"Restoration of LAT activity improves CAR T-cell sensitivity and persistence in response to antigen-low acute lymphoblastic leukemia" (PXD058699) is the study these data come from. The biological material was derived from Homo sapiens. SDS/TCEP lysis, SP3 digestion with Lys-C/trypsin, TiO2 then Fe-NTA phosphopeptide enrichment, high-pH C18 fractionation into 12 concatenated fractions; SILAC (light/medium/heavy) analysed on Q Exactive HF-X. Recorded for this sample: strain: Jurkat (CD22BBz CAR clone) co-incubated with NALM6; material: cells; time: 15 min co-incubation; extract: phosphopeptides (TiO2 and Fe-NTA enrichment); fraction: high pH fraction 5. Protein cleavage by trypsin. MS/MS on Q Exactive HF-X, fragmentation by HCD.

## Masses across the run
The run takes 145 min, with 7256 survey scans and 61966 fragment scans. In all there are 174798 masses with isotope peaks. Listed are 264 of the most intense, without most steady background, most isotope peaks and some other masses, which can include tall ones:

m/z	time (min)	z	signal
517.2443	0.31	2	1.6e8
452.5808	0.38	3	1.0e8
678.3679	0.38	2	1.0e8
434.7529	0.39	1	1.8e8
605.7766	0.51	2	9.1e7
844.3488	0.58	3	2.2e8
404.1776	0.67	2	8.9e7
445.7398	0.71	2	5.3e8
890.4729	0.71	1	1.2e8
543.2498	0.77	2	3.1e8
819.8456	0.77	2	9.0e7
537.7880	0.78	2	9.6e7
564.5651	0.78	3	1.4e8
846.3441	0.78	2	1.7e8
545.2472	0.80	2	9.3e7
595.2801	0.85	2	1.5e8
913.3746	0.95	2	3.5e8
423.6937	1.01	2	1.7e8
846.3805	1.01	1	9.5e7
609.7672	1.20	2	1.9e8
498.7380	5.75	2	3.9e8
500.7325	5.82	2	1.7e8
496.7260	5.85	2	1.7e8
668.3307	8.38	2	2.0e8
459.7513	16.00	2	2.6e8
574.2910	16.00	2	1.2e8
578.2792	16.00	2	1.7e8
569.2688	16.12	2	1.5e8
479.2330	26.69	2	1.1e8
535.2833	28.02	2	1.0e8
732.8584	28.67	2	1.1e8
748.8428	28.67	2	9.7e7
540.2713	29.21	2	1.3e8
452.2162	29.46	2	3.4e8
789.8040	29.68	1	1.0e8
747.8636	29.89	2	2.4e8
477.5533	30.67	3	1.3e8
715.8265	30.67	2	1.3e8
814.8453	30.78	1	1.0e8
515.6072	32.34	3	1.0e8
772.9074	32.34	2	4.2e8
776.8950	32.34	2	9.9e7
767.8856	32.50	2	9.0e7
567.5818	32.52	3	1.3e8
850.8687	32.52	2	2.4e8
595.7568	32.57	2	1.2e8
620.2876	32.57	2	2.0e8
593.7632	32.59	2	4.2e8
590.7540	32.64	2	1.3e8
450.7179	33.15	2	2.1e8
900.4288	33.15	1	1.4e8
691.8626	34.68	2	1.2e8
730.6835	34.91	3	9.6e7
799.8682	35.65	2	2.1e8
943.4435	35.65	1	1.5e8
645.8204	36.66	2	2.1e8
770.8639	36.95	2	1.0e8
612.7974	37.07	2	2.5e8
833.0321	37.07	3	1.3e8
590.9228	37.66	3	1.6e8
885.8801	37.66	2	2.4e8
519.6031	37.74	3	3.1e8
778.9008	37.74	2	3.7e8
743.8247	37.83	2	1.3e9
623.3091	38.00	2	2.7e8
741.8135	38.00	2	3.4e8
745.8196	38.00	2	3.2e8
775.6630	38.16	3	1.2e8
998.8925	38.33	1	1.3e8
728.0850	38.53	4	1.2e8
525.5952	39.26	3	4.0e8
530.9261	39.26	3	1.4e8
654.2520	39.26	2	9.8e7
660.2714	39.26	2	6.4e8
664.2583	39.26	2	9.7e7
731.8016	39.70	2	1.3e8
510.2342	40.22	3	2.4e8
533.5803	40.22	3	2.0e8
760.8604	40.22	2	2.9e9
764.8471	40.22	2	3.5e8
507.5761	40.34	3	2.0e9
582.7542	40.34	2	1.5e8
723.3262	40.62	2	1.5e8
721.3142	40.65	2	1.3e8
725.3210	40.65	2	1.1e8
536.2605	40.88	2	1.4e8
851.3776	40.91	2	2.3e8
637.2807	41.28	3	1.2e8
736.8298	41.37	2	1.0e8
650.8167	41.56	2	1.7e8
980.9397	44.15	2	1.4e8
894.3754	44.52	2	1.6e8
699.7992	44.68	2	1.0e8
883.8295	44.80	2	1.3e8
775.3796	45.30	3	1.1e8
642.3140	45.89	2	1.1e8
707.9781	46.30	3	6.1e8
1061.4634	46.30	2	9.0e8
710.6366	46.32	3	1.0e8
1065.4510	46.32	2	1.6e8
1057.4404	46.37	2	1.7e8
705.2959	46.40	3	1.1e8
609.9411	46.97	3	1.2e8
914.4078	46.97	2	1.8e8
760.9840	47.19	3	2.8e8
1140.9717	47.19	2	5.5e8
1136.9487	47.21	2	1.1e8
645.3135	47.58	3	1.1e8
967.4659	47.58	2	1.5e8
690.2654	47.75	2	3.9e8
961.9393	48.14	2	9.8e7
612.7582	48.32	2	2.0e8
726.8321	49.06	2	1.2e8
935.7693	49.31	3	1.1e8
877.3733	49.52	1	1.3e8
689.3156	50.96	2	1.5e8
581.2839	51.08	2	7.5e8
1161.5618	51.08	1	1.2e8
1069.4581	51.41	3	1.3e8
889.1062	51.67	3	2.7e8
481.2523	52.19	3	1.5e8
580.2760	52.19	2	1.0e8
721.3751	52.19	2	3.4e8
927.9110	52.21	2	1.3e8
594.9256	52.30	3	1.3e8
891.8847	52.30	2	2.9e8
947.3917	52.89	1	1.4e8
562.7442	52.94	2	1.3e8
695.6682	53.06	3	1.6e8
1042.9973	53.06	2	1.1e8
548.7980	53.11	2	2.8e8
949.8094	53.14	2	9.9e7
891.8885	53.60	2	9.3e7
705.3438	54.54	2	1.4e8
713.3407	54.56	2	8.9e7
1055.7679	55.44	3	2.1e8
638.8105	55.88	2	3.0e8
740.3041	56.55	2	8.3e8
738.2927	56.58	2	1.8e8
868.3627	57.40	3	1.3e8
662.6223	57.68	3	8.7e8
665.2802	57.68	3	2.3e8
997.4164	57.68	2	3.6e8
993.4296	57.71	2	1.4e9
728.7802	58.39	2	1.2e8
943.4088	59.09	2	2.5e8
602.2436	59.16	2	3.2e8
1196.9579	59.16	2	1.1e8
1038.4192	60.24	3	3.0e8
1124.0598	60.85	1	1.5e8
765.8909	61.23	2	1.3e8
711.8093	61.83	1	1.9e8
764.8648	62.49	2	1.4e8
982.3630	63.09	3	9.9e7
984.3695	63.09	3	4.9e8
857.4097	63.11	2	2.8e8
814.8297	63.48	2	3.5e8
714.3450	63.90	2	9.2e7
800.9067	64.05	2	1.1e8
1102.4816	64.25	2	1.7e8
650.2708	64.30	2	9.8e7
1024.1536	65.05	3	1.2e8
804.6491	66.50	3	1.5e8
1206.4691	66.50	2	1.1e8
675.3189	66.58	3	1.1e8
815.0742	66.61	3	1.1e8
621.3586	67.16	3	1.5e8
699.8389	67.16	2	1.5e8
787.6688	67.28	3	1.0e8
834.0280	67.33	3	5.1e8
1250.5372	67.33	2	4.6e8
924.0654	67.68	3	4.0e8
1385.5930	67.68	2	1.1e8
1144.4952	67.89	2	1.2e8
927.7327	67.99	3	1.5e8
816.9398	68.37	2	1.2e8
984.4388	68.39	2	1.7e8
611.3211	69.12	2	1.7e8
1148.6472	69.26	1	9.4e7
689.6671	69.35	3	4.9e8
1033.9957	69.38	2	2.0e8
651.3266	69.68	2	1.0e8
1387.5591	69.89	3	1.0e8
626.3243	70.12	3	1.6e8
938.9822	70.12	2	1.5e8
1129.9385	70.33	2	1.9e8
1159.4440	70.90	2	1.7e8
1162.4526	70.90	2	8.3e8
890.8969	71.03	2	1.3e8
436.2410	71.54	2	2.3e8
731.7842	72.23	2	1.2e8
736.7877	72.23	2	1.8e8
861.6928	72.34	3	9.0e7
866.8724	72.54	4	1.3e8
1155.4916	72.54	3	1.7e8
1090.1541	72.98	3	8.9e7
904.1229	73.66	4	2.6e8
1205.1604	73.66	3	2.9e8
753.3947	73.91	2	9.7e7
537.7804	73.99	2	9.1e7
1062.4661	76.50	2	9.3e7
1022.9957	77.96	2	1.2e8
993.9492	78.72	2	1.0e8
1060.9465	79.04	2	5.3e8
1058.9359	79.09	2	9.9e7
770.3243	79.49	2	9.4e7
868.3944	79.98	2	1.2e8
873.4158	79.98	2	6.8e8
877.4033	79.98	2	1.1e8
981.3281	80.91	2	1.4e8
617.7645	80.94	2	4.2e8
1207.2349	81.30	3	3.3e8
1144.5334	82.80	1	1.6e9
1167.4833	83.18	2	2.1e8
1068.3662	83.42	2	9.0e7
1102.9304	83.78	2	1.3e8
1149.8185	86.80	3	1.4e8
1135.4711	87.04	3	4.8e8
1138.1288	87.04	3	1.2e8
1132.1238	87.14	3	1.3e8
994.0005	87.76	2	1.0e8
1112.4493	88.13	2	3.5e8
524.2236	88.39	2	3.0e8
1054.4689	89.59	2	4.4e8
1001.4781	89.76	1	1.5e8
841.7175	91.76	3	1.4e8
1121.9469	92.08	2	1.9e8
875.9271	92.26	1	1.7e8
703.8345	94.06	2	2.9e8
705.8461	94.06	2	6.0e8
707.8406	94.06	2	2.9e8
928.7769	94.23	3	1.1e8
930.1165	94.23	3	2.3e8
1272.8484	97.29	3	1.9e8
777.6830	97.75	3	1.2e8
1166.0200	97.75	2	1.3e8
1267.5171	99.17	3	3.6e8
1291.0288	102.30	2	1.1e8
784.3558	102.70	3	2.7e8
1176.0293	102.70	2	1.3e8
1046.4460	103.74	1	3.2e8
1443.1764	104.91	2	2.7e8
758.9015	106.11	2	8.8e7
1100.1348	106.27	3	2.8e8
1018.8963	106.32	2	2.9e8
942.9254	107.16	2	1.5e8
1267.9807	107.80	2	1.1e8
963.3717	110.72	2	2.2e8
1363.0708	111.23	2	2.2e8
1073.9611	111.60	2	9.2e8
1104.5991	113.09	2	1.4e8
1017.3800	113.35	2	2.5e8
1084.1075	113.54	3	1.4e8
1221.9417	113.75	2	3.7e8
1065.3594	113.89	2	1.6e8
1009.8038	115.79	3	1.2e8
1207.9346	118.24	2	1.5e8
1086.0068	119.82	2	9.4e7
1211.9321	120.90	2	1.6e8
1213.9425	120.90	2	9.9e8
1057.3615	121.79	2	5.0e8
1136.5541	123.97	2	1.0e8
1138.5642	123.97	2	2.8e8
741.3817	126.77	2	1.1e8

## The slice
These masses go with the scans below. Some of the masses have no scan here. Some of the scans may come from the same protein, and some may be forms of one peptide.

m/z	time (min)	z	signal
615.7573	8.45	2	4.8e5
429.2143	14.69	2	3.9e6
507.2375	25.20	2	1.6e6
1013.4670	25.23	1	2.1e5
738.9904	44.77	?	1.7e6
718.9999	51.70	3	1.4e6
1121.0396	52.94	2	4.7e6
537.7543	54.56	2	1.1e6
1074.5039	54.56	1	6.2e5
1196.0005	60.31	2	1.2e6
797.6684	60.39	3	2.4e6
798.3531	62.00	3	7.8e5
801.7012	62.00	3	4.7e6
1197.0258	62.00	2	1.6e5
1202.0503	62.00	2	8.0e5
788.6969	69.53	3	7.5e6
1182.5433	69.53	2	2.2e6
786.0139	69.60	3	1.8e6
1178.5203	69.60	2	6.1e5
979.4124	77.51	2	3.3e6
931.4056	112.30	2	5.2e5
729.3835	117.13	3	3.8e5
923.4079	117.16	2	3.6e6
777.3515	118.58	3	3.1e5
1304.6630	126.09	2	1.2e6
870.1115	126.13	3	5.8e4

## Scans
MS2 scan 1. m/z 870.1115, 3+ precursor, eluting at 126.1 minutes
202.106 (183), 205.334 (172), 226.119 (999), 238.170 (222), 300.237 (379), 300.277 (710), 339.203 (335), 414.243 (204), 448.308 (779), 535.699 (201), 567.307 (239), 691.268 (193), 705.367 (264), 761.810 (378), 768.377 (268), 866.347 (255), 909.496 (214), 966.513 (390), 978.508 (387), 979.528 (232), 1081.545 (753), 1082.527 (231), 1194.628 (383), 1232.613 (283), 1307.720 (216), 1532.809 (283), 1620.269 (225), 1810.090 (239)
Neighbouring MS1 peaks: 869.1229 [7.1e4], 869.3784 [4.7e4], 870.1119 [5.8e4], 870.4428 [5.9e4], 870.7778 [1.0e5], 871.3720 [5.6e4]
Top hit: IIS(+79.97)VEEDPLPQLLDGGFEQPLSK(+4.03) (0.90)
Fragment assignments:
- 226.119: int PQ
- 448.308: y4
- 1081.545: y10
- 966.513: y9
- 978.508: b9-H3PO4
- 1194.628: y11
- 339.203: int LPQ
- 1532.809: y14
- 768.377: b7-H3PO4
- 866.347: b7
- 238.170: y2
- 1307.720: y12
- 909.496: y8

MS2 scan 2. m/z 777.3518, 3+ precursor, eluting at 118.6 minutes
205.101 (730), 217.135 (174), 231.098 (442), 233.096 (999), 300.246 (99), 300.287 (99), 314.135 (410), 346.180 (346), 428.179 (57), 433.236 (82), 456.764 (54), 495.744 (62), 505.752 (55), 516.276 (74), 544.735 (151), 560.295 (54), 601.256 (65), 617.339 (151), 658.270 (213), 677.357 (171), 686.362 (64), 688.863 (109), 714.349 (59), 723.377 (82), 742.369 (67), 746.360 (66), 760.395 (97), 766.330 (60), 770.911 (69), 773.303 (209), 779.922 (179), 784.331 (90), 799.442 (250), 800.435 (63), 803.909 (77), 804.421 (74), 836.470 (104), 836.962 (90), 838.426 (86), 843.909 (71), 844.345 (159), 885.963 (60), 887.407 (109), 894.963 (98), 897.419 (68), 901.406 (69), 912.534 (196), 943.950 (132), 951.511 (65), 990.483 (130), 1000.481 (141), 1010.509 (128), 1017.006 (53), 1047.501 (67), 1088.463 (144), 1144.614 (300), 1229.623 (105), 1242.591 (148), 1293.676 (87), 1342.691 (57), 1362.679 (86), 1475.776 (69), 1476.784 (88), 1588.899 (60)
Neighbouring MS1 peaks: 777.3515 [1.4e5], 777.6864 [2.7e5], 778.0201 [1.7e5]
Top hit: unidentified

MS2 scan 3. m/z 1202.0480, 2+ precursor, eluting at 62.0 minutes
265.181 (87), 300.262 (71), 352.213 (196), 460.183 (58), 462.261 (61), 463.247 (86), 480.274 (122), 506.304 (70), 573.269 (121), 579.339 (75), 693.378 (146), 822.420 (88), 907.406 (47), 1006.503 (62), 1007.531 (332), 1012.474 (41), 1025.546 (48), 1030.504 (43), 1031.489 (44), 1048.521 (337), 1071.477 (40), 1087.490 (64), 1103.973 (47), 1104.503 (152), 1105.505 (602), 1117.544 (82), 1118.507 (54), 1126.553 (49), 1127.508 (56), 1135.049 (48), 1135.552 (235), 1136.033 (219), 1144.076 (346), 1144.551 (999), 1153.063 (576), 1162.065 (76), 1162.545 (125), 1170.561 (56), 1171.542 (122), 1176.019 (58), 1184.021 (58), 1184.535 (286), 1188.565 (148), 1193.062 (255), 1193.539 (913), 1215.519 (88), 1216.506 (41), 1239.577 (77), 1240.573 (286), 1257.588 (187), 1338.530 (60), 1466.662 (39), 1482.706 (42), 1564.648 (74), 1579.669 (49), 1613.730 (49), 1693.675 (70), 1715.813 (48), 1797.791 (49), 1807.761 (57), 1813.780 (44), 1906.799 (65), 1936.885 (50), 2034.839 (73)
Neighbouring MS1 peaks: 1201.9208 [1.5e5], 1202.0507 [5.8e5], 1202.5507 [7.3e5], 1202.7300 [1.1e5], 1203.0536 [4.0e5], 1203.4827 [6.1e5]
Top hit: QFSNISFSR(+6.02)DS(+79.97)PEENVQSNK(+4.03) (0.98)
Fragment assignments:
- 1193.539: prec-NH3²⁺
- 1153.063: prec-H3PO4²⁺
- 1048.521: y9
- 1193.062: prec-H2O²⁺
- 352.213: y3
- 1257.588: b11-H3PO4
- 1188.565: b10
- 693.378: y6
- 480.274: y4
- 1171.542: b10-NH3
- 573.269: b5-NH3
- 1215.519: y10
- 822.420: y7
- 265.181: y2
- 463.247: y4-NH3
- 1117.544: y10-H3PO4
- 579.339: y5
- 1564.648: b13-NH3
- 2034.839: b17-NH3
- 1693.675: b14-NH3
- 1906.799: b16-NH3
- 462.261: y4-H2O
- 1338.530: b11-NH3
- 460.183: b4-NH3
- 1807.761: b15-NH3
- 1170.561: b10-H2O
- 1579.669: y13
- 1715.813: y15-H3PO4
- 907.406: y15²⁺
- 1813.780: y15
- 1031.489: y9-NH3
- 1030.504: y9-H2O

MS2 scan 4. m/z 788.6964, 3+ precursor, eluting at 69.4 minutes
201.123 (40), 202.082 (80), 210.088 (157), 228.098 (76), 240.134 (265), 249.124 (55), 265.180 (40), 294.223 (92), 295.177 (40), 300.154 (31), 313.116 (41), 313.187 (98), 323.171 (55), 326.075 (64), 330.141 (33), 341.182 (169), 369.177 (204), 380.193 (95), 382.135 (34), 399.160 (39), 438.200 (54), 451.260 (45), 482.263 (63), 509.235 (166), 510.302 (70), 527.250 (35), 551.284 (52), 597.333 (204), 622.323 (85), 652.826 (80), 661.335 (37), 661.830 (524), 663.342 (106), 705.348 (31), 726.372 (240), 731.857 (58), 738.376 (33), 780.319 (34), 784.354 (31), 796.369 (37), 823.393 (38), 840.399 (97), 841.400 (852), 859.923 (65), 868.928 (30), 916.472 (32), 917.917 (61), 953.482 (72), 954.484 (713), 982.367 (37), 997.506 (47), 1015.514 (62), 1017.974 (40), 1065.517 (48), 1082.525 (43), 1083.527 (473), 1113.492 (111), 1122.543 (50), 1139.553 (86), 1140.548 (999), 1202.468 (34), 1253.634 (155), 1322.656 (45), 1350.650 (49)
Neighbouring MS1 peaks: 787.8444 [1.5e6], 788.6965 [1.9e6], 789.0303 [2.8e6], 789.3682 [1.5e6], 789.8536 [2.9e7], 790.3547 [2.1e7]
Top hit: SNQSLGWGDSSK(+4.03)PVSS(+79.97)PDWNK(+4.03) (0.65); alternatively SNQSLGWGDSSK(+4.03)PVS(+79.97)SPDWNK(+4.03) (0.25)
Positional isomers that this scan does not fully resolve.
Fragment assignments (top candidate):
- 1113.492: y9
- 663.342: y5
- 202.082: b2
- 1015.514: y9-H3PO4
- 917.917: y16²⁺
- 323.171: y5-H2O²⁺
- 451.260: y3
- 313.116: b3-NH3
- 1017.974: y18²⁺
- 265.180: y2
- 399.160: b4-H2O
- 796.369: y14²⁺
- 330.141: b3
- 868.928: y16-H3PO4²⁺

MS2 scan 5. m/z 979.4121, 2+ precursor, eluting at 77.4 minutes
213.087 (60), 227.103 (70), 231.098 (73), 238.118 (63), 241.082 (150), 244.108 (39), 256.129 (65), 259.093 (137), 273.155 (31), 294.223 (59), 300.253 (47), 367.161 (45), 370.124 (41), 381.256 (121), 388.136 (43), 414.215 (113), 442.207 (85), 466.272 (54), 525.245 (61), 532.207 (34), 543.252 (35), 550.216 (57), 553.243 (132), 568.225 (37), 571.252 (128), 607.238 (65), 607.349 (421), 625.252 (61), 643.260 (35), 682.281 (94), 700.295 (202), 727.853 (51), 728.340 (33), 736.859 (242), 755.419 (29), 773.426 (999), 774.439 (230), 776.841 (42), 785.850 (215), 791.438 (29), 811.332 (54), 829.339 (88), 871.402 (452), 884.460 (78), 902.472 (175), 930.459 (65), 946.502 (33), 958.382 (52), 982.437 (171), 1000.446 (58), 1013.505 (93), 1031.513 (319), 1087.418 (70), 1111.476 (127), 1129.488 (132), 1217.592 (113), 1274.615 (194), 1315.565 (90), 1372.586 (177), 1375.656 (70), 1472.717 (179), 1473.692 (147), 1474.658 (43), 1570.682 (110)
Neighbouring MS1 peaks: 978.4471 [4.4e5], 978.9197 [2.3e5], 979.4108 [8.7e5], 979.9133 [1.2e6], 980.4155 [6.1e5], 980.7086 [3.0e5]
Top hit: EEEPTGWEEPS(+79.97)PESIR(+6.02) (0.99)
Fragment assignments:
- 773.426: y7-H3PO4
- 871.402: y7
- 607.349: y5
- 1031.513: y9-H3PO4
- 736.859: y13-H3PO4²⁺
- 785.850: y13²⁺
- 700.295: int PTGWEE
- 1274.615: y11-H3PO4
- 1472.717: y13-H3PO4
- 1372.586: y11
- 902.472: y8-H3PO4
- 982.437: y8-H2O
- 241.082: b2-H2O
- 259.093: b2
- 1129.488: y9
- 571.252: int PTGWE
- 1111.476: y9-H2O
- 381.256: y3
- 1217.592: y10-H3PO4
- 1570.682: y13
- 1315.565: y10
- 829.339: b7
- 442.207: int PTGW
- 231.098: a2
- 227.103: int EP
- 1375.656: y12-H3PO4
- 1087.418: b9
- 256.129: int PTG
- 238.118: int PTG-H2O
- 625.252: b6-H2O
- 294.223: y2
- 1000.446: y8
- 811.332: b7-H2O
- 958.382: b8
- 388.136: b3
- 776.841: y13-H2O²⁺
- 370.124: b3-H2O
- 244.108: int GW
- 568.225: b5-H2O
- 643.260: b6

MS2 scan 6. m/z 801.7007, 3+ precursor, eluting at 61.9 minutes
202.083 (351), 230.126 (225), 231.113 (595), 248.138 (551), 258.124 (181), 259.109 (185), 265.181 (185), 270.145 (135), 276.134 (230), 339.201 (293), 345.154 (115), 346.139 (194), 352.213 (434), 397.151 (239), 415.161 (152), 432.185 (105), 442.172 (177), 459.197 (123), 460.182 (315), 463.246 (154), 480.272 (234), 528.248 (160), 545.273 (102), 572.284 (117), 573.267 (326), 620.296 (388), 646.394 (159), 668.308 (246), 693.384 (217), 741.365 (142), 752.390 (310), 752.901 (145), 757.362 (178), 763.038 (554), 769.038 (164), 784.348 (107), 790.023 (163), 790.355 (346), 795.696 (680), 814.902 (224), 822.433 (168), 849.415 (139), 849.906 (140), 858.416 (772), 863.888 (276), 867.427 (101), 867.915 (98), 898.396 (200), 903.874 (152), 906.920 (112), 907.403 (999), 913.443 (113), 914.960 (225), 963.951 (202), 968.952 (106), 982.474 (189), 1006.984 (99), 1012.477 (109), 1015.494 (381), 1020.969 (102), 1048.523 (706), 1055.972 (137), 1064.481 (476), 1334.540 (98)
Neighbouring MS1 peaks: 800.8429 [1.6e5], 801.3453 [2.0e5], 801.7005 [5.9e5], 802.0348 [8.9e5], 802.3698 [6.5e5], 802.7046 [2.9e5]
The same neutral mass as scan 3, in a different charge state and at about the same time. Shared peaks include that scan's y2, y3, y4, y6, y7, y9 and y15²⁺.
Top hit: QFSNISFSR(+6.02)DS(+79.97)PEENVQSNK(+4.03) (0.80); alternatively QFSNISFS(+79.97)R(+6.02)DSPEENVQSNK(+4.03) (0.15)
Positional isomers that this scan does not fully resolve.
Fragment assignments (top candidate):
- 907.403: y15²⁺
- 858.416: y15-H3PO4²⁺
- 1048.523: y9
- 795.696: prec-H2O³⁺
- 248.138: a2
- 1064.481: y18²⁺
- 352.213: y3
- 1015.494: y18-H3PO4²⁺
- 202.083: int SN
- 790.355: y13²⁺
- 573.267: b5-NH3
- 460.182: b4-NH3
- 863.888: y14²⁺
- 480.272: y4
- 276.134: b2
- 914.960: y16-H3PO4²⁺
- 814.902: y14-H3PO4²⁺
- 693.384: y6
- 963.951: y16²⁺
- 898.396: y15-H2O²⁺
- 346.139: b3-NH3
- 259.109: b2-NH3
- 265.181: y2
- 258.124: b2-H2O
- 822.433: y7
- 769.038: prec-H3PO4³⁺
- 463.246: y4-NH3
- 903.874: b15-H2O²⁺
- 741.365: y13-H3PO4²⁺
- 1055.972: y18-NH3²⁺
- 459.197: b4-H2O
- 572.284: b5-H2O
- 345.154: b3-H2O
- 1020.969: y17²⁺

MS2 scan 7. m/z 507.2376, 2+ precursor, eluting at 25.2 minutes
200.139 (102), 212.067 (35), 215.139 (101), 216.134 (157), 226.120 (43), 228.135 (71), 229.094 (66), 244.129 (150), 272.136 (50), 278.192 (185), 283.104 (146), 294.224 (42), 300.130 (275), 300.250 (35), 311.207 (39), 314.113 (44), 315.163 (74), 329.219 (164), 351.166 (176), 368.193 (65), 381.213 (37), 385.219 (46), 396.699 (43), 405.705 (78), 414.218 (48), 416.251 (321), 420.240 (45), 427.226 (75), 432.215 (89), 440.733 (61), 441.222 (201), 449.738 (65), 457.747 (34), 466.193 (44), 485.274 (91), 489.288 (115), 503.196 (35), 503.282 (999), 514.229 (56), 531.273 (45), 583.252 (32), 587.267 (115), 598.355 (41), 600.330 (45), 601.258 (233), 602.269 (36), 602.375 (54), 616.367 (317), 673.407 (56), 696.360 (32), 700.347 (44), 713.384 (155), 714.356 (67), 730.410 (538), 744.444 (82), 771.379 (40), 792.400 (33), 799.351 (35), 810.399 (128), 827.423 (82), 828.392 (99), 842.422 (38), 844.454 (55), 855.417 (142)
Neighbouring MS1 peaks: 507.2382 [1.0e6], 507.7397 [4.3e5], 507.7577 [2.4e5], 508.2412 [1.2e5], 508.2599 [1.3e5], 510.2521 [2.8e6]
Top hit: ANNLSSLS(+79.97)K (0.99)
Fragment assignments:
- 503.282: y5-H3PO4
- 730.410: y7-H3PO4
- 416.251: y4-H3PO4
- 616.367: y6-H3PO4
- 300.130: b3
- 601.258: y5
- 329.219: y3-H3PO4
- 216.134: y2-H3PO4
- 283.104: b3-NH3
- 587.267: b6
- 200.139: int NL-CO
- 828.392: y7
- 228.135: int NL
- 714.356: y6
- 229.094: int NN
- 514.229: y4
- 844.454: y8-H3PO4
- 272.136: a3
- 314.113: y2
- 583.252: y5-H2O

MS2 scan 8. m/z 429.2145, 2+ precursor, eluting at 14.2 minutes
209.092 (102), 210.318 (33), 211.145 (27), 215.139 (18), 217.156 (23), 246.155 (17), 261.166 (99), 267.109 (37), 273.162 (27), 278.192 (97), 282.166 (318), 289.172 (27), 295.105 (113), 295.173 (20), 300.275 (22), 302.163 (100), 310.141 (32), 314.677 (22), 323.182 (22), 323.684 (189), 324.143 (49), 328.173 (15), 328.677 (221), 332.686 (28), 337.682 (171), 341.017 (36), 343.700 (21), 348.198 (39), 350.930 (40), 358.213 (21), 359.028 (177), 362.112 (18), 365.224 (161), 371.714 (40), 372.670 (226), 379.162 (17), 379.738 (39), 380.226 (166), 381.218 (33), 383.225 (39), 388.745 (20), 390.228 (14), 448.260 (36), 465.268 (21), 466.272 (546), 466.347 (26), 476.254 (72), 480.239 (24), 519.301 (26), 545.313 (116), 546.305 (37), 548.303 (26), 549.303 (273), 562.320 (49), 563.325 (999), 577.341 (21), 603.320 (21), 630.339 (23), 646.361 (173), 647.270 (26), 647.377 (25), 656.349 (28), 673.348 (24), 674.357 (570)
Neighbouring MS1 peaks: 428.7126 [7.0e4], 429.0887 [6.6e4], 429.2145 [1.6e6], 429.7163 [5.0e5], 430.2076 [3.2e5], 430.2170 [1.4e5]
Top hit: LT(+79.97)PTSPR(+6.02) (0.99)
Fragment assignments:
- 563.325: y5
- 466.272: y4
- 282.166: y5²⁺
- 372.670: y6²⁺
- 323.684: y6-H3PO4²⁺
- 646.361: y6-H3PO4
- 380.226: prec-H3PO4²⁺
- 365.224: y3
- 545.313: y5-H2O
- 295.105: b2
- 261.166: y2-NH3
- 278.192: y2
- 348.198: y3-NH3
- 267.109: a2
- 448.260: y4-H2O
- 273.162: y5-H2O²⁺

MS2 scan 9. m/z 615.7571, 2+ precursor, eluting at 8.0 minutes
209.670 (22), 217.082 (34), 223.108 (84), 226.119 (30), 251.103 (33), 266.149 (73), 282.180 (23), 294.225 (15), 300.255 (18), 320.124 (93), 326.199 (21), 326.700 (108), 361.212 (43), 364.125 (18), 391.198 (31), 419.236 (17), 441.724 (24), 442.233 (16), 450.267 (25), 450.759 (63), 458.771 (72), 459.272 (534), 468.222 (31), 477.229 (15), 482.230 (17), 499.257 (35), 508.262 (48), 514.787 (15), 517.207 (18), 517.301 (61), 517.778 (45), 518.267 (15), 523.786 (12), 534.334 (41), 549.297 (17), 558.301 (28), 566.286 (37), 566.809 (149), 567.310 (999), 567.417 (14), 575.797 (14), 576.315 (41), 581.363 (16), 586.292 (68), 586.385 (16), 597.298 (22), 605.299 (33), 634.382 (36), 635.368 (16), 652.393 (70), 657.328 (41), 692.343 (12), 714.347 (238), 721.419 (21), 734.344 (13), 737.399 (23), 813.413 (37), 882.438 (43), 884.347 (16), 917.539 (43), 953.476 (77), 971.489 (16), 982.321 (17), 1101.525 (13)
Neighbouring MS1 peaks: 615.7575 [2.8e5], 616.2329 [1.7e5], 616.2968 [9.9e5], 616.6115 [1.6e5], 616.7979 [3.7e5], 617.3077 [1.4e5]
Top hit: SYS(+79.97)VGASGSSSR(+6.02) (0.98)
Fragment assignments:
- 714.347: y8
- 320.124: b3-H3PO4
- 223.108: a2
- 586.292: y6
- 882.438: y10-H3PO4
- 657.328: y7
- 813.413: y9
- 499.257: y5
- 251.103: b2
- 441.724: y10-H3PO4²⁺
- 482.230: y5-NH3
- 442.233: y4

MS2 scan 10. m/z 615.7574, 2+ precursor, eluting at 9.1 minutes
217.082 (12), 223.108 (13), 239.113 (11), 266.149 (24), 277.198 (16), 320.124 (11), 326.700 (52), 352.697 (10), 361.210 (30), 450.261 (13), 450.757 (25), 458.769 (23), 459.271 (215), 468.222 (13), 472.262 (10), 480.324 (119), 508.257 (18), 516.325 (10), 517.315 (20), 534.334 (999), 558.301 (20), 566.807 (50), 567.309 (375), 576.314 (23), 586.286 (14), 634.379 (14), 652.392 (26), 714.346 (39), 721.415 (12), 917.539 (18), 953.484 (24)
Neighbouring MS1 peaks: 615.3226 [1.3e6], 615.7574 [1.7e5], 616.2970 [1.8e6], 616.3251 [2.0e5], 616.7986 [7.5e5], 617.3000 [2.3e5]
Top hit: SYS(+79.97)VGASGSSSR(+6.02) (0.45); alternatively S(+79.97)YSVGASGSSSR(+6.02) (0.25); alternatively none of these (0.30)
Positional isomers that this scan does not fully resolve.
Fragment assignments (top candidate):
- 714.346: y8
- 586.286: y6
- 223.108: a2
- 320.124: b3-H3PO4

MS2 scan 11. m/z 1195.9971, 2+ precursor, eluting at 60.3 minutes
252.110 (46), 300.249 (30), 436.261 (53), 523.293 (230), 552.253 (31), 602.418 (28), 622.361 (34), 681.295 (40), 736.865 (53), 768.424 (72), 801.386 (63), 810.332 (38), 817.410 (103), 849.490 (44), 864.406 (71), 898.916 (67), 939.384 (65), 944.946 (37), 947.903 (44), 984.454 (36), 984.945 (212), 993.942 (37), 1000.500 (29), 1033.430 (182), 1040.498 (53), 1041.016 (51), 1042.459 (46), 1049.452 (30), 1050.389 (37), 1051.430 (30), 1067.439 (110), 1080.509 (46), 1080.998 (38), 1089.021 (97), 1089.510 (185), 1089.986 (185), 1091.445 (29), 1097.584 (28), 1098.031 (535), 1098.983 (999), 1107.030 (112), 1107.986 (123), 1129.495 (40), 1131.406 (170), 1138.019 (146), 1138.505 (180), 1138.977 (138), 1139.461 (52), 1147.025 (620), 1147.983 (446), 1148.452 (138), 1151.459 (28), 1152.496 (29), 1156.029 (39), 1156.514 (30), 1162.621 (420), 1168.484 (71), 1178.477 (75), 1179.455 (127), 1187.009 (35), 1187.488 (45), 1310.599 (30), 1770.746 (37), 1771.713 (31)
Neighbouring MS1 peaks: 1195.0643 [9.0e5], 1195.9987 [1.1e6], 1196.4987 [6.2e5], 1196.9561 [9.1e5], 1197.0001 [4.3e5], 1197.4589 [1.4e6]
Top hit: DSSDS(+79.97)ADGR(+6.02)AT(+79.97)PSENLVPSSAR(+6.02) (0.75); alternatively none of these (0.25)
Fragment assignments:
- 1162.621: y11
- 523.293: y5
- 984.945: y18-H2O²⁺
- 1089.510: y21-H3PO4²⁺
- 1131.406: b11-H3PO4
- 817.410: y15²⁺
- 768.424: y15-H3PO4²⁺
- 1042.459: y19-H2O²⁺
- 1187.488: prec-NH3²⁺
- 849.490: y8
- 944.946: y18-H3PO4²⁺
- 1770.746: b17-H3PO4
- 993.942: y18²⁺
- 622.361: y6

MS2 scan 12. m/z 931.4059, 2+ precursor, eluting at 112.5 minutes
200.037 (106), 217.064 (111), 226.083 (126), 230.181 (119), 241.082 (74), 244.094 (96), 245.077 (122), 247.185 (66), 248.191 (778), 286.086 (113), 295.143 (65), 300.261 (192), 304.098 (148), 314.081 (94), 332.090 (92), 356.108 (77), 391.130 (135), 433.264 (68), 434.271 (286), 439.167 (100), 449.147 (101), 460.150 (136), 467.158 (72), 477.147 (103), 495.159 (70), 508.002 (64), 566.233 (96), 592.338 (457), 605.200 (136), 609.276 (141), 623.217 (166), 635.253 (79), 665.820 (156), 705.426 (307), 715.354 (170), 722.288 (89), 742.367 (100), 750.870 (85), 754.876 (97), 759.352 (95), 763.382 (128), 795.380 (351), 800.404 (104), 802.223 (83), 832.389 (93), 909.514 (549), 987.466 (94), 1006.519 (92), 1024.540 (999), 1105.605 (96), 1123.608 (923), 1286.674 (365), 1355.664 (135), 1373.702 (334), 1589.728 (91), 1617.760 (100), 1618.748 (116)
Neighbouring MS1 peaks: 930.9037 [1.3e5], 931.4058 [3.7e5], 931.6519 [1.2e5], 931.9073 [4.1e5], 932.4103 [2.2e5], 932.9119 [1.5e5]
Top hit: SSS(+79.97)M(+15.99)SYVDGFIGTWPK(+4.03) (0.75); alternatively SS(+79.97)SM(+15.99)SYVDGFIGTWPK(+4.03) (0.10); alternatively S(+79.97)SSM(+15.99)SYVDGFIGTWPK(+4.03) (0.10)
Positional isomers that this scan does not fully resolve.
Fragment assignments (top candidate):
- 1024.540: y9
- 1123.608: y10
- 248.191: y2
- 909.514: y8
- 592.338: y5
- 1286.674: y11
- 795.380: y14-H3PO4²⁺
- 1373.702: y12
- 705.426: y6
- 434.271: y3
- 391.130: b4-H3PO4
- 230.181: y2-H2O
- 244.094: b3-H3PO4
- 1105.605: y10-H2O

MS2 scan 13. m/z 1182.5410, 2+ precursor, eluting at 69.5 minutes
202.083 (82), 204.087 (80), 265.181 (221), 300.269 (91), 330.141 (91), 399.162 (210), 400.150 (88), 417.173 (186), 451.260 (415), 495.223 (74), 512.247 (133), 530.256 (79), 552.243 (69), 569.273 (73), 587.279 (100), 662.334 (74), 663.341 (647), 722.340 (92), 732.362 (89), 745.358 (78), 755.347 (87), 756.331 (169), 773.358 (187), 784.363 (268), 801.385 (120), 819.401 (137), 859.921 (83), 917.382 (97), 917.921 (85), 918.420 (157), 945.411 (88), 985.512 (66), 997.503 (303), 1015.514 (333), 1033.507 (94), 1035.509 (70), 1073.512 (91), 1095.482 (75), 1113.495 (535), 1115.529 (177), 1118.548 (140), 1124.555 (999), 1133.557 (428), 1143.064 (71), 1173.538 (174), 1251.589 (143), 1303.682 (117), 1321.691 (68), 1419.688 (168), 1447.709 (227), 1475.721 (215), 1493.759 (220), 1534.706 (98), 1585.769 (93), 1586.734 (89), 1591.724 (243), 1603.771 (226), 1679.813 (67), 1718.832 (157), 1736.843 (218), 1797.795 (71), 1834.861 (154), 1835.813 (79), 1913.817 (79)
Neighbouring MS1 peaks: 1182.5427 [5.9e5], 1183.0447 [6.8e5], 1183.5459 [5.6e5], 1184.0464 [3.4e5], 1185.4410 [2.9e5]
Top hit: SNQSLGWGDSSK(+4.03)PVSS(+79.97)PDWNK(+4.03) (0.95)
Fragment assignments:
- 663.341: y5
- 1113.495: y9
- 1133.557: prec-H3PO4²⁺
- 451.260: y3
- 1015.514: y9-H3PO4
- 1591.724: y14
- 1447.709: b14
- 1603.771: b16-H3PO4
- 265.181: y2
- 1493.759: y14-H3PO4
- 1736.843: y16-H3PO4
- 399.162: b4-H2O
- 773.358: b7
- 417.173: b4
- 1173.538: prec-H2O²⁺
- 756.331: b7-NH3
- 1419.688: y12
- 918.420: y16²⁺ M+1
- 1251.589: b12
- 819.401: y7-H3PO4
- 512.247: b5-H2O
- 587.279: b6
- 1534.706: y13
- 917.382: y7
- 330.141: b3
- 732.362: y6-H3PO4
- 400.150: b4-NH3
- 945.411: b9
- 755.347: b7-H2O
- 917.921: y16²⁺
- 202.083: b2
- 1913.817: b18
- 530.256: b5
- 745.358: a7
- 1095.482: y9-H2O
- 569.273: b6-H2O
- 1321.691: y12-H3PO4
- 1679.813: y15-H3PO4

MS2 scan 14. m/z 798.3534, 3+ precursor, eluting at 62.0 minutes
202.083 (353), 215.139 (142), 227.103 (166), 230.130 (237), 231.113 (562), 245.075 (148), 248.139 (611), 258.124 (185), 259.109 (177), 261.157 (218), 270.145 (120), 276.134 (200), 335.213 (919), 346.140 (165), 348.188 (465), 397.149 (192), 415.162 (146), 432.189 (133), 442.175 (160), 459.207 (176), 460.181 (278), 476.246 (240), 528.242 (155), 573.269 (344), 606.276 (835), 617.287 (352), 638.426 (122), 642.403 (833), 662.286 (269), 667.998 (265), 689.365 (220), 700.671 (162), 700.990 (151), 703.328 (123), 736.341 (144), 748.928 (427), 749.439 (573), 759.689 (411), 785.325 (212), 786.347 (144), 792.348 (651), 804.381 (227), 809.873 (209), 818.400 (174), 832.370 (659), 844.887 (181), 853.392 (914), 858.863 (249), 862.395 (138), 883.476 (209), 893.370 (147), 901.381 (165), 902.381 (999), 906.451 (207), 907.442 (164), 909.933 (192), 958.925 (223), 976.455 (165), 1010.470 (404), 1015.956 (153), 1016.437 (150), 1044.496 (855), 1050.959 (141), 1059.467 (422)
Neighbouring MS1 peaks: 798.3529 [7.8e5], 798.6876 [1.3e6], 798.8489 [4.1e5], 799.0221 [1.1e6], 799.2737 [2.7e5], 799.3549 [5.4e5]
Top hit: QFSNISFSRDS(+79.97)PEENVQSNK (0.85); alternatively QFSNISFS(+79.97)RDSPEENVQSNK (0.15)
Positional isomers that this scan does not fully resolve.
Fragment assignments (top candidate):
- 902.381: y15²⁺
- 853.392: y15-H3PO4²⁺
- 1044.496: y9
- 792.348: prec-H2O³⁺
- 248.139: a2
- 348.188: y3
- 1059.467: y18²⁺
- 1010.470: y18-H3PO4²⁺
- 202.083: int SN
- 573.269: b5-NH3
- 460.181: b4-NH3
- 858.863: y14²⁺
- 476.246: y4
- 958.925: y16²⁺
- 689.365: y6
- 261.157: y2
- 785.325: y13²⁺
- 809.873: y14-H3PO4²⁺
- 276.134: b2
- 909.933: y16-H3PO4²⁺
- 258.124: b2-H2O
- 259.109: b2-NH3
- 818.400: y7
- 227.103: int PE
- 346.140: b3-NH3
- 1015.956: y17²⁺
- 893.370: y15-H2O²⁺
- 736.341: y13-H3PO4²⁺
- 1050.959: y18-NH3²⁺

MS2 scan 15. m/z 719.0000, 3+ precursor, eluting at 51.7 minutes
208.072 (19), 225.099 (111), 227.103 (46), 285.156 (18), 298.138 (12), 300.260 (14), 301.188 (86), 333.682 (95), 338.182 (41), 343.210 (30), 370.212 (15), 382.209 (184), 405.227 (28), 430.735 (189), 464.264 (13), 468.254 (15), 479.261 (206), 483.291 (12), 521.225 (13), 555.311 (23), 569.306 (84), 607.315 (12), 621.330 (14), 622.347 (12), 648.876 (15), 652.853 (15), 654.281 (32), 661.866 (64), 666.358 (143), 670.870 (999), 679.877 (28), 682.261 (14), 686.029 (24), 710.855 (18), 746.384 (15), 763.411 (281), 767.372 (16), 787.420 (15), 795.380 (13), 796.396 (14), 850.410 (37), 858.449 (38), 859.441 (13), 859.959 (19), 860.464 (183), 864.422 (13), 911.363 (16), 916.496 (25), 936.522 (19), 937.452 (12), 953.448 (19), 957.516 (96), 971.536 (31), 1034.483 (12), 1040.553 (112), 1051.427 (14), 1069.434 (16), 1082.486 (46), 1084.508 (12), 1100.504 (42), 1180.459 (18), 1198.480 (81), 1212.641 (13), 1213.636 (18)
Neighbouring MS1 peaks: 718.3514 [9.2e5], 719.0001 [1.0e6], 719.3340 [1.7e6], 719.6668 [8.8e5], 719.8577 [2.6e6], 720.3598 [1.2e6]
Top hit: YS(+79.97)TLHTQSAEPPPPPEPAR (0.60); alternatively YST(+79.97)LHTQSAEPPPPPEPAR (0.30)
Positional isomers that this scan does not fully resolve.
Fragment assignments (top candidate):
- 763.411: y7
- 479.261: y9²⁺
- 430.735: y8²⁺
- 382.209: y7²⁺
- 860.464: y8
- 666.358: y6
- 957.516: y9
- 333.682: y6²⁺
- 569.306: y5
- 1198.480: b10
- 227.103: int EP
- 1100.504: b10-H3PO4
- 343.210: y3
- 285.156: y5²⁺
- 1180.459: b10-H2O
- 911.363: b7
- 1069.434: b9
- 746.384: y7-NH3
- 682.261: b5
- 1051.427: b9-H2O
- 298.138: int AEP

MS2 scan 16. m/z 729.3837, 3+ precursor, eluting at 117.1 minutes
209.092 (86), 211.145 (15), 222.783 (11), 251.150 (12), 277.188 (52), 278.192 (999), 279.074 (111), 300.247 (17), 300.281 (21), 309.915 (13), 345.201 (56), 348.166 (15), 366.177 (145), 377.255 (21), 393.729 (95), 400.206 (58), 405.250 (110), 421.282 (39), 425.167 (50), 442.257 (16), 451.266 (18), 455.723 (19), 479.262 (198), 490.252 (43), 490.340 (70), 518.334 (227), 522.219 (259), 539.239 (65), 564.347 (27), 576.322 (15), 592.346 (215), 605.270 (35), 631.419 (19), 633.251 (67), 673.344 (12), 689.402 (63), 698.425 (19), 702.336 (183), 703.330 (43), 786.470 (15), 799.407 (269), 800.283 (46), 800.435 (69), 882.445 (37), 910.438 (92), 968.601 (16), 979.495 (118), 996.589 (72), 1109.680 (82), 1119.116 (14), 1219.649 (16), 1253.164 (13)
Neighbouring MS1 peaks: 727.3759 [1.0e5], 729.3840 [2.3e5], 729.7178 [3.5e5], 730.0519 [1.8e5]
Top hit: DLHILPPPLIPT(+79.97)PPPDDPR(+6.02) (0.99)
Fragment assignments:
- 278.192: y2
- 799.407: y7
- 522.219: int PPPDD
- 518.334: int PPPLI
- 592.346: b5
- 479.262: b4
- 366.177: b3
- 979.495: y9-H3PO4
- 279.074: int PT(+79.97)
- 405.250: int LPPP
- 393.729: b7²⁺
- 1109.680: b10
- 996.589: b9
- 539.239: y9²⁺
- 689.402: b6
- 400.206: y7²⁺
- 345.201: b6²⁺
- 425.167: int PPDD
- 490.252: y9-H3PO4²⁺
- 421.282: int ILPP
- 882.445: y8-H3PO4
- 564.347: a5
- 451.266: a4
- 442.257: b8²⁺
- 348.166: b3-H2O
- 211.145: int LP
- 251.150: int LH

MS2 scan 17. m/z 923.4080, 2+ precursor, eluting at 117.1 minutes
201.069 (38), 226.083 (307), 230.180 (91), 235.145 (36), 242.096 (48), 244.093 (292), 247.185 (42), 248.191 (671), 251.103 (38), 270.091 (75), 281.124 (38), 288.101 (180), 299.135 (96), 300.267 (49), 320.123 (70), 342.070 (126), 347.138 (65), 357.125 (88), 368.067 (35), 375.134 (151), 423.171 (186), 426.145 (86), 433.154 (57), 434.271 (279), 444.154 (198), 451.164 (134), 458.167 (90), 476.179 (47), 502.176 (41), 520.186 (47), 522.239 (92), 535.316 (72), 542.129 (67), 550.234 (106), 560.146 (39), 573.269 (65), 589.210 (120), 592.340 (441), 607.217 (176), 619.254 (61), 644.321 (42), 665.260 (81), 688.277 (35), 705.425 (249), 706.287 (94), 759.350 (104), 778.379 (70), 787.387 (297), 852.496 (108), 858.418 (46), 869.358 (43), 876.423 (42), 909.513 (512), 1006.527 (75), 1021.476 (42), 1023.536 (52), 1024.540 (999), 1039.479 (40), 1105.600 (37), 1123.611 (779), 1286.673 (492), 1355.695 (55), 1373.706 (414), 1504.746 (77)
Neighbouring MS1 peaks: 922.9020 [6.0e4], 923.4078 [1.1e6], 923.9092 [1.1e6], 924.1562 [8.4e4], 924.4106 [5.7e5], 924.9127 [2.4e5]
Top hit: SSS(+79.97)MSYVDGFIGTWPK(+4.03) (0.75); alternatively SS(+79.97)SMSYVDGFIGTWPK(+4.03) (0.15); alternatively S(+79.97)SSMSYVDGFIGTWPK(+4.03) (0.10)
Positional isomers that this scan does not fully resolve.
Fragment assignments (top candidate):
- 1024.540: y9
- 1123.611: y10
- 248.191: y2
- 909.513: y8
- 1286.673: y11
- 592.340: y5
- 1373.706: y12
- 787.387: y14-H3PO4²⁺
- 244.093: b3-H3PO4
- 434.271: y3
- 705.425: y6
- 375.134: b4-H3PO4
- 342.070: b3
- 852.496: y7
- 230.180: y2-H2O
- 1504.746: y13
- 1006.527: y9-H2O
- 535.316: y4
- 320.123: int DGF
- 542.129: b5-H2O
- 1355.695: y12-H2O
- 560.146: b5
- 251.103: int SY
- 1105.600: y10-H2O

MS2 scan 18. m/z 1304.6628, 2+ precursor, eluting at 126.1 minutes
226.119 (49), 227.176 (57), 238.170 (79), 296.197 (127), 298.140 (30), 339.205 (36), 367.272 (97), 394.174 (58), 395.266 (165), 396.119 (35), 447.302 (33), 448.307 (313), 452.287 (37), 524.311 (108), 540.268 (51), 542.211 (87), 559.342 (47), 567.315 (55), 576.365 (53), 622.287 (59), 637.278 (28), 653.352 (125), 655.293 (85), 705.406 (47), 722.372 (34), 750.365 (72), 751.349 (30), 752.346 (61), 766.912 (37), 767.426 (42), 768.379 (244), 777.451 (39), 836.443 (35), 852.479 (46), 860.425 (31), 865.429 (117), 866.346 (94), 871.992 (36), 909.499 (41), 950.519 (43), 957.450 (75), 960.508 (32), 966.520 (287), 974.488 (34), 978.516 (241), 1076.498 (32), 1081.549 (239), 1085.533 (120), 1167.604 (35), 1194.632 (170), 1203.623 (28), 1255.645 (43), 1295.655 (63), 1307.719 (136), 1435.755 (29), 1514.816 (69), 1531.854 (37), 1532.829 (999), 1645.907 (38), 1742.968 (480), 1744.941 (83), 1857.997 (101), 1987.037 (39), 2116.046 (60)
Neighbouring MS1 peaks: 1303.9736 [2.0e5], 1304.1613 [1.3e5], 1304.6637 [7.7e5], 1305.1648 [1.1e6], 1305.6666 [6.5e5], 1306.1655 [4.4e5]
Same neutral mass as scan 1, in a different charge state and at about the same time. Shared peaks include scan 1's y2, y4, y8, y9, y10, y11, y12 and y14.
Top hit: IIS(+79.97)VEEDPLPQLLDGGFEQPLSK(+4.03) (0.99)
Fragment assignments:
- 1532.829: y14
- 1742.968: y16
- 448.307: y4
- 966.520: y9
- 768.379: b7-H3PO4
- 978.516: b9-H3PO4
- 1081.549: y10
- 1194.632: y11
- 395.266: b4-H3PO4
- 1307.719: y12
- 296.197: b3-H3PO4
- 653.352: b6-H3PO4
- 865.429: b8-H3PO4
- 524.311: b5-H3PO4
- 1857.997: y17
- 866.346: b7
- 238.170: y2
- 1514.816: y14-H2O
- 1295.655: prec-H2O²⁺
- 622.287: b5
- 394.174: b3
- 227.176: b2
- 567.315: int PQLLD
- 576.365: y5
- 226.119: int PQ
- 559.342: y5-NH3
- 705.406: y6
- 852.479: y7
- 909.499: y8
- 1987.037: y18
- 1645.907: y15
- 766.912: y14²⁺
- 452.287: int LPQL
- 871.992: y16²⁺
- 339.205: int LPQ
- 396.119: int S(+79.97)VE
- 1076.498: b9
- 1203.623: b11-H3PO4

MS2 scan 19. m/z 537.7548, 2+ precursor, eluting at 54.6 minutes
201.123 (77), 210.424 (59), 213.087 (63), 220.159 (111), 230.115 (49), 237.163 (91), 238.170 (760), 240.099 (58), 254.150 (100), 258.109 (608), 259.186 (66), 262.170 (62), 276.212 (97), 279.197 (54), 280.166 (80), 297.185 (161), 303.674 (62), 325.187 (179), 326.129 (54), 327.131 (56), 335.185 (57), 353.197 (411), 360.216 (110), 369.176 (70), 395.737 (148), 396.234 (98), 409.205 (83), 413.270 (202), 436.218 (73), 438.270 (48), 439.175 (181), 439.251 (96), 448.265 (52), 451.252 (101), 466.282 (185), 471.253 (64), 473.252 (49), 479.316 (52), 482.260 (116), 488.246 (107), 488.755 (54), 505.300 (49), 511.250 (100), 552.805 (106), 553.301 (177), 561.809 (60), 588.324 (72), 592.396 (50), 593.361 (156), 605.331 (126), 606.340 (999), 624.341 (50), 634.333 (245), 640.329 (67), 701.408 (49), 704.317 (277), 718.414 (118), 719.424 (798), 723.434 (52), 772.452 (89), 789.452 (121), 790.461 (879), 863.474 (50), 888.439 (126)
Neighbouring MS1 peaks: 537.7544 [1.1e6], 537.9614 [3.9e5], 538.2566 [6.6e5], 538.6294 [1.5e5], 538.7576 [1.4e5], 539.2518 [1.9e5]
Top hit: GEALS(+79.97)ALDSK(+4.03) (0.99)
Fragment assignments:
- 606.340: y6-H3PO4
- 790.461: y8-H3PO4
- 719.424: y7-H3PO4
- 238.170: y2
- 258.109: b3
- 353.197: y3
- 704.317: y6
- 466.282: y4
- 395.737: y8-H3PO4²⁺
- 888.439: y8
- 220.159: y2-H2O
- 360.216: y7-H3PO4²⁺
- 511.250: b6-H3PO4
- 409.205: y7²⁺
- 303.674: y6-H3PO4²⁺
- 240.099: b3-H2O
- 335.185: y3-H2O
- 624.341: b7-H3PO4
- 230.115: a3

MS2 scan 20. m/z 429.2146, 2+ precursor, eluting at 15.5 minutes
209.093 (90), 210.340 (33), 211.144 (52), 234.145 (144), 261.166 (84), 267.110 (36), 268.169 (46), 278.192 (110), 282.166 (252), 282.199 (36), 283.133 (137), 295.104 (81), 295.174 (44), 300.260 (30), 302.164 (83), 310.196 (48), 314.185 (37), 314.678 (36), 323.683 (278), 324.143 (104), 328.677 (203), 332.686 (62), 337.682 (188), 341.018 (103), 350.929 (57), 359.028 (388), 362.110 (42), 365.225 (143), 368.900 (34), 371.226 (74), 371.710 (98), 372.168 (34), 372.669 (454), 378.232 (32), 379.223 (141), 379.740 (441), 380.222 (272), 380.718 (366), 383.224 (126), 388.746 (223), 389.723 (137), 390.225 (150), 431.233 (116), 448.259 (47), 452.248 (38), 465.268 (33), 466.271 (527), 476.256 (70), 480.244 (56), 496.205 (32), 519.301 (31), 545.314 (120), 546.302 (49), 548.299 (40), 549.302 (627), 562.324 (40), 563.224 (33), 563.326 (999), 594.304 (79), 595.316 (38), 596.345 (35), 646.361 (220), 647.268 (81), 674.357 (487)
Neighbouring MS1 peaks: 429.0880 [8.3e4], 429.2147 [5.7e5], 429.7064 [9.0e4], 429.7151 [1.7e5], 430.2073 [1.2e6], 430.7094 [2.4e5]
Same precursor as scan 8. The peaks in common include scan 8's b2, y2, y3, y4, y5, y5²⁺ and y6²⁺.
Top hit: LT(+79.97)PTSPR(+6.02) (0.99)
Fragment assignments:
- 563.326: y5
- 466.271: y4
- 372.669: y6²⁺
- 323.683: y6-H3PO4²⁺
- 380.222: prec-H3PO4²⁺
- 282.166: y5²⁺
- 646.361: y6-H3PO4
- 365.225: y3
- 545.314: y5-H2O
- 278.192: y2
- 261.166: y2-NH3
- 295.104: b2
- 546.302: y5-NH3
- 448.259: y4-H2O
- 267.110: a2

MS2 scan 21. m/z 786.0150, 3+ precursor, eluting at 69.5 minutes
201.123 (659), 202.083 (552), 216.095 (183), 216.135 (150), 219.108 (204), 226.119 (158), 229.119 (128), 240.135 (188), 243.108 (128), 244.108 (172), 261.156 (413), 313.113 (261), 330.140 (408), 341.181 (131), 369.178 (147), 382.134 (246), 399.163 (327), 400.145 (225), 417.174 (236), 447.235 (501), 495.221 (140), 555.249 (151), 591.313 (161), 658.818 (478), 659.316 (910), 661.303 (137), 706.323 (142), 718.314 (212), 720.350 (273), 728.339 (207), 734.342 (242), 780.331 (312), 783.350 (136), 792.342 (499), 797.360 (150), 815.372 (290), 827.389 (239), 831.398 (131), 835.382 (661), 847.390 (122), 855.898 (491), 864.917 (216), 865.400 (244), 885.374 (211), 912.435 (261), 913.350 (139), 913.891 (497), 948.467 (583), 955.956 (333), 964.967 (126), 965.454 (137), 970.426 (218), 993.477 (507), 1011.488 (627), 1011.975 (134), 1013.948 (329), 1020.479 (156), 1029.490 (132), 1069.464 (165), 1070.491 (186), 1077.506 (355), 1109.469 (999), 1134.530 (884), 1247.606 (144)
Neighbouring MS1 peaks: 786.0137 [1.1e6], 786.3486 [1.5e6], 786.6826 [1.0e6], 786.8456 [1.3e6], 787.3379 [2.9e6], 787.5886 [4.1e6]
Relative to scan 13, this peptide measures about 8.04 Da lighter. Recurring here: that scan's b2, b3 and b4. Shifted by that mass, divided by the ion's charge: that scan's y16²⁺ to 913.891.
Top hit: SNQSLGWGDSSKPVSS(+79.97)PDWNK (0.90); alternatively SNQSLGWGDSSKPVS(+79.97)SPDWNK (0.05)
Positional isomers that this scan does not fully resolve.
Fragment assignments (top candidate):
- 1109.469: y9
- 659.316: y5
- 201.123: int SL
- 1011.488: y9-H3PO4
- 202.083: b2
- 447.235: y3
- 792.342: y14²⁺
- 913.891: y16²⁺
- 261.156: y2
- 330.140: b3
- 1013.948: y18²⁺
- 399.163: b4-H2O
- 780.331: prec-NH3³⁺
- 815.372: y7-H3PO4
- 313.113: b3-NH3
- 417.174: b4
- 400.145: b4-NH3
- 970.426: y17²⁺
- 885.374: y15²⁺
- 728.339: y6-H3PO4
- 244.108: int GW
- 1069.464: y19-NH3²⁺
- 216.135: int SK
- 706.323: y12²⁺
- 913.350: y7
- 243.108: int NQ
- 964.967: y18-H3PO4²⁺

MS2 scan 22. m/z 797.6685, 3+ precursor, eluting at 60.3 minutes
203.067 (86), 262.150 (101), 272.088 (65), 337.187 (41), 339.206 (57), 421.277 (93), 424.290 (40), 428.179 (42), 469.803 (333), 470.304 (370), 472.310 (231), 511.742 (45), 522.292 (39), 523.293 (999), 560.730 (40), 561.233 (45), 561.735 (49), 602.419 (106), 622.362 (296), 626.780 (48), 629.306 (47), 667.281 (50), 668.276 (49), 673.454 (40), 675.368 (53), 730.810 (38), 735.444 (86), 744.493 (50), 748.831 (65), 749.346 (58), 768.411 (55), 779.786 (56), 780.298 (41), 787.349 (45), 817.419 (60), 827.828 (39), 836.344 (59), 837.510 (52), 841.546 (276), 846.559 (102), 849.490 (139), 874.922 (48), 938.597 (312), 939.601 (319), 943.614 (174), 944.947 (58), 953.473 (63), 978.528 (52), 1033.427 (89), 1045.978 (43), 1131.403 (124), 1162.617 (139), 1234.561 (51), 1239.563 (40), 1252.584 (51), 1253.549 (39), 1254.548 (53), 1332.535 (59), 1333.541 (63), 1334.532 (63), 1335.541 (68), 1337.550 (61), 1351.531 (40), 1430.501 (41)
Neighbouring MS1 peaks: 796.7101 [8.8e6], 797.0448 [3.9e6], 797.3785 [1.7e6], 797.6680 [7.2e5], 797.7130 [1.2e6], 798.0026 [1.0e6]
Top hit: DSSDS(+79.97)ADGR(+6.02)AT(+79.97)PSENLVPSSAR(+6.02) (0.85); alternatively DSS(+79.97)DSADGR(+6.02)AT(+79.97)PSENLVPSSAR(+6.02) (0.15)
Positional isomers that this scan does not fully resolve.
Fragment assignments (top candidate):
- 523.293: y5
- 622.362: y6
- 849.490: y8
- 1162.617: y11
- 1131.403: b11-H3PO4
- 262.150: y5²⁺
- 735.444: y7
- 203.067: b2
- 272.088: b3-H2O
- 944.947: y18-H3PO4²⁺
- 339.206: y3
- 779.786: b15-H3PO4²⁺
- 978.528: y9
- 874.922: y16²⁺
- 1045.978: y20-H3PO4²⁺
- 428.179: int PSEN

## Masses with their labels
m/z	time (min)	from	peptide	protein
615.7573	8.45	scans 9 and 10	SYS(+79.97)VGASGSSSR(+6.02)	CPSF7
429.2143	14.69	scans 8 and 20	LT(+79.97)PTSPR(+6.02)	CRACR2A
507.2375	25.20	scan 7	ANNLSSLS(+79.97)K	SEC22B
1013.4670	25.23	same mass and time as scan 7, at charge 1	ANNLSSLS(+79.97)K	SEC22B
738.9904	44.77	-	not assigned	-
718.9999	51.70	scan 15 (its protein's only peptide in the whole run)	YS(+79.97)TLHTQSAEPPPPPEPAR (site uncertain)	CD99L2 (rests on one peptide)
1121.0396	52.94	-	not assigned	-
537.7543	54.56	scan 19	GEALS(+79.97)ALDSK(+4.03)	SEC22B
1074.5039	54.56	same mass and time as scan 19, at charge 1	GEALS(+79.97)ALDSK(+4.03)	SEC22B
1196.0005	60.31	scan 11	DSSDS(+79.97)ADGR(+6.02)AT(+79.97)PSENLVPSSAR(+6.02) (uncertain)	CPSF7, if the peptide is right
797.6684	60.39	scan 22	DSSDS(+79.97)ADGR(+6.02)AT(+79.97)PSENLVPSSAR(+6.02) (site uncertain)	CPSF7
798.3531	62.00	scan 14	QFSNISFSRDS(+79.97)PEENVQSNK (site uncertain)	TNRC6A
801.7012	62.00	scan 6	QFSNISFSR(+6.02)DS(+79.97)PEENVQSNK(+4.03) (site uncertain)	TNRC6A
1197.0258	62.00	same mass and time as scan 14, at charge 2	QFSNISFSRDS(+79.97)PEENVQSNK (site uncertain)	TNRC6A
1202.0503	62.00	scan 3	QFSNISFSR(+6.02)DS(+79.97)PEENVQSNK(+4.03)	TNRC6A
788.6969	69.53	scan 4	SNQSLGWGDSSK(+4.03)PVSS(+79.97)PDWNK(+4.03) (site uncertain)	TNRC6A
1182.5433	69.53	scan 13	SNQSLGWGDSSK(+4.03)PVSS(+79.97)PDWNK(+4.03)	TNRC6A
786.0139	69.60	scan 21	SNQSLGWGDSSKPVSS(+79.97)PDWNK (site uncertain)	TNRC6A
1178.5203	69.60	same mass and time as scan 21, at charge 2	SNQSLGWGDSSKPVSS(+79.97)PDWNK (site uncertain)	TNRC6A
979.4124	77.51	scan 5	EEEPTGWEEPS(+79.97)PESIR(+6.02)	TNRC6A
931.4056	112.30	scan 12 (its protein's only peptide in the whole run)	SSS(+79.97)M(+15.99)SYVDGFIGTWPK(+4.03) (site uncertain)	CAMSAP2 (rests on one peptide)
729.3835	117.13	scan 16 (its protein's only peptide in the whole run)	DLHILPPPLIPT(+79.97)PPPDDPR(+6.02)	SNX15 (rests on one peptide)
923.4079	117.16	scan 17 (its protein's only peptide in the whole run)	SSS(+79.97)MSYVDGFIGTWPK(+4.03) (site uncertain)	CAMSAP2 (rests on one peptide)
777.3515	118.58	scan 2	not assigned	-
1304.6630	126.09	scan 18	IIS(+79.97)VEEDPLPQLLDGGFEQPLSK(+4.03)	CRACR2A
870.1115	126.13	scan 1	IIS(+79.97)VEEDPLPQLLDGGFEQPLSK(+4.03)	CRACR2A

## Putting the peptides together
- Scans 1, 8, 18 and 20: 2 peptides of EF-hand calcium-binding domain-containing protein 4B (CRACR2A, Q9BSW2). These scans cover residues 471-493 and 517-523 of its 731 residues.
- Scans 3, 4, 5, 6, 13, 14 and 21: 3 peptides of Trinucleotide repeat-containing gene 6A protein (TNRC6A, Q8NDV7). These scans cover residues 928-948, 981-996 and 1207-1226 of its 1962 residues.
- Scans 7 and 19: 2 peptides of Vesicle-trafficking protein SEC22b (SEC22B, O75396). These scans cover residues 160-178 of its 215 residues.
- Scans 9 and 22: 2 peptides of Cleavage and polyadenylation specificity factor subunit 7 (CPSF7, Q8N684). These scans cover residues 193-214 and 407-418 of its 471 residues. Scans 10 and 11 may belong here too.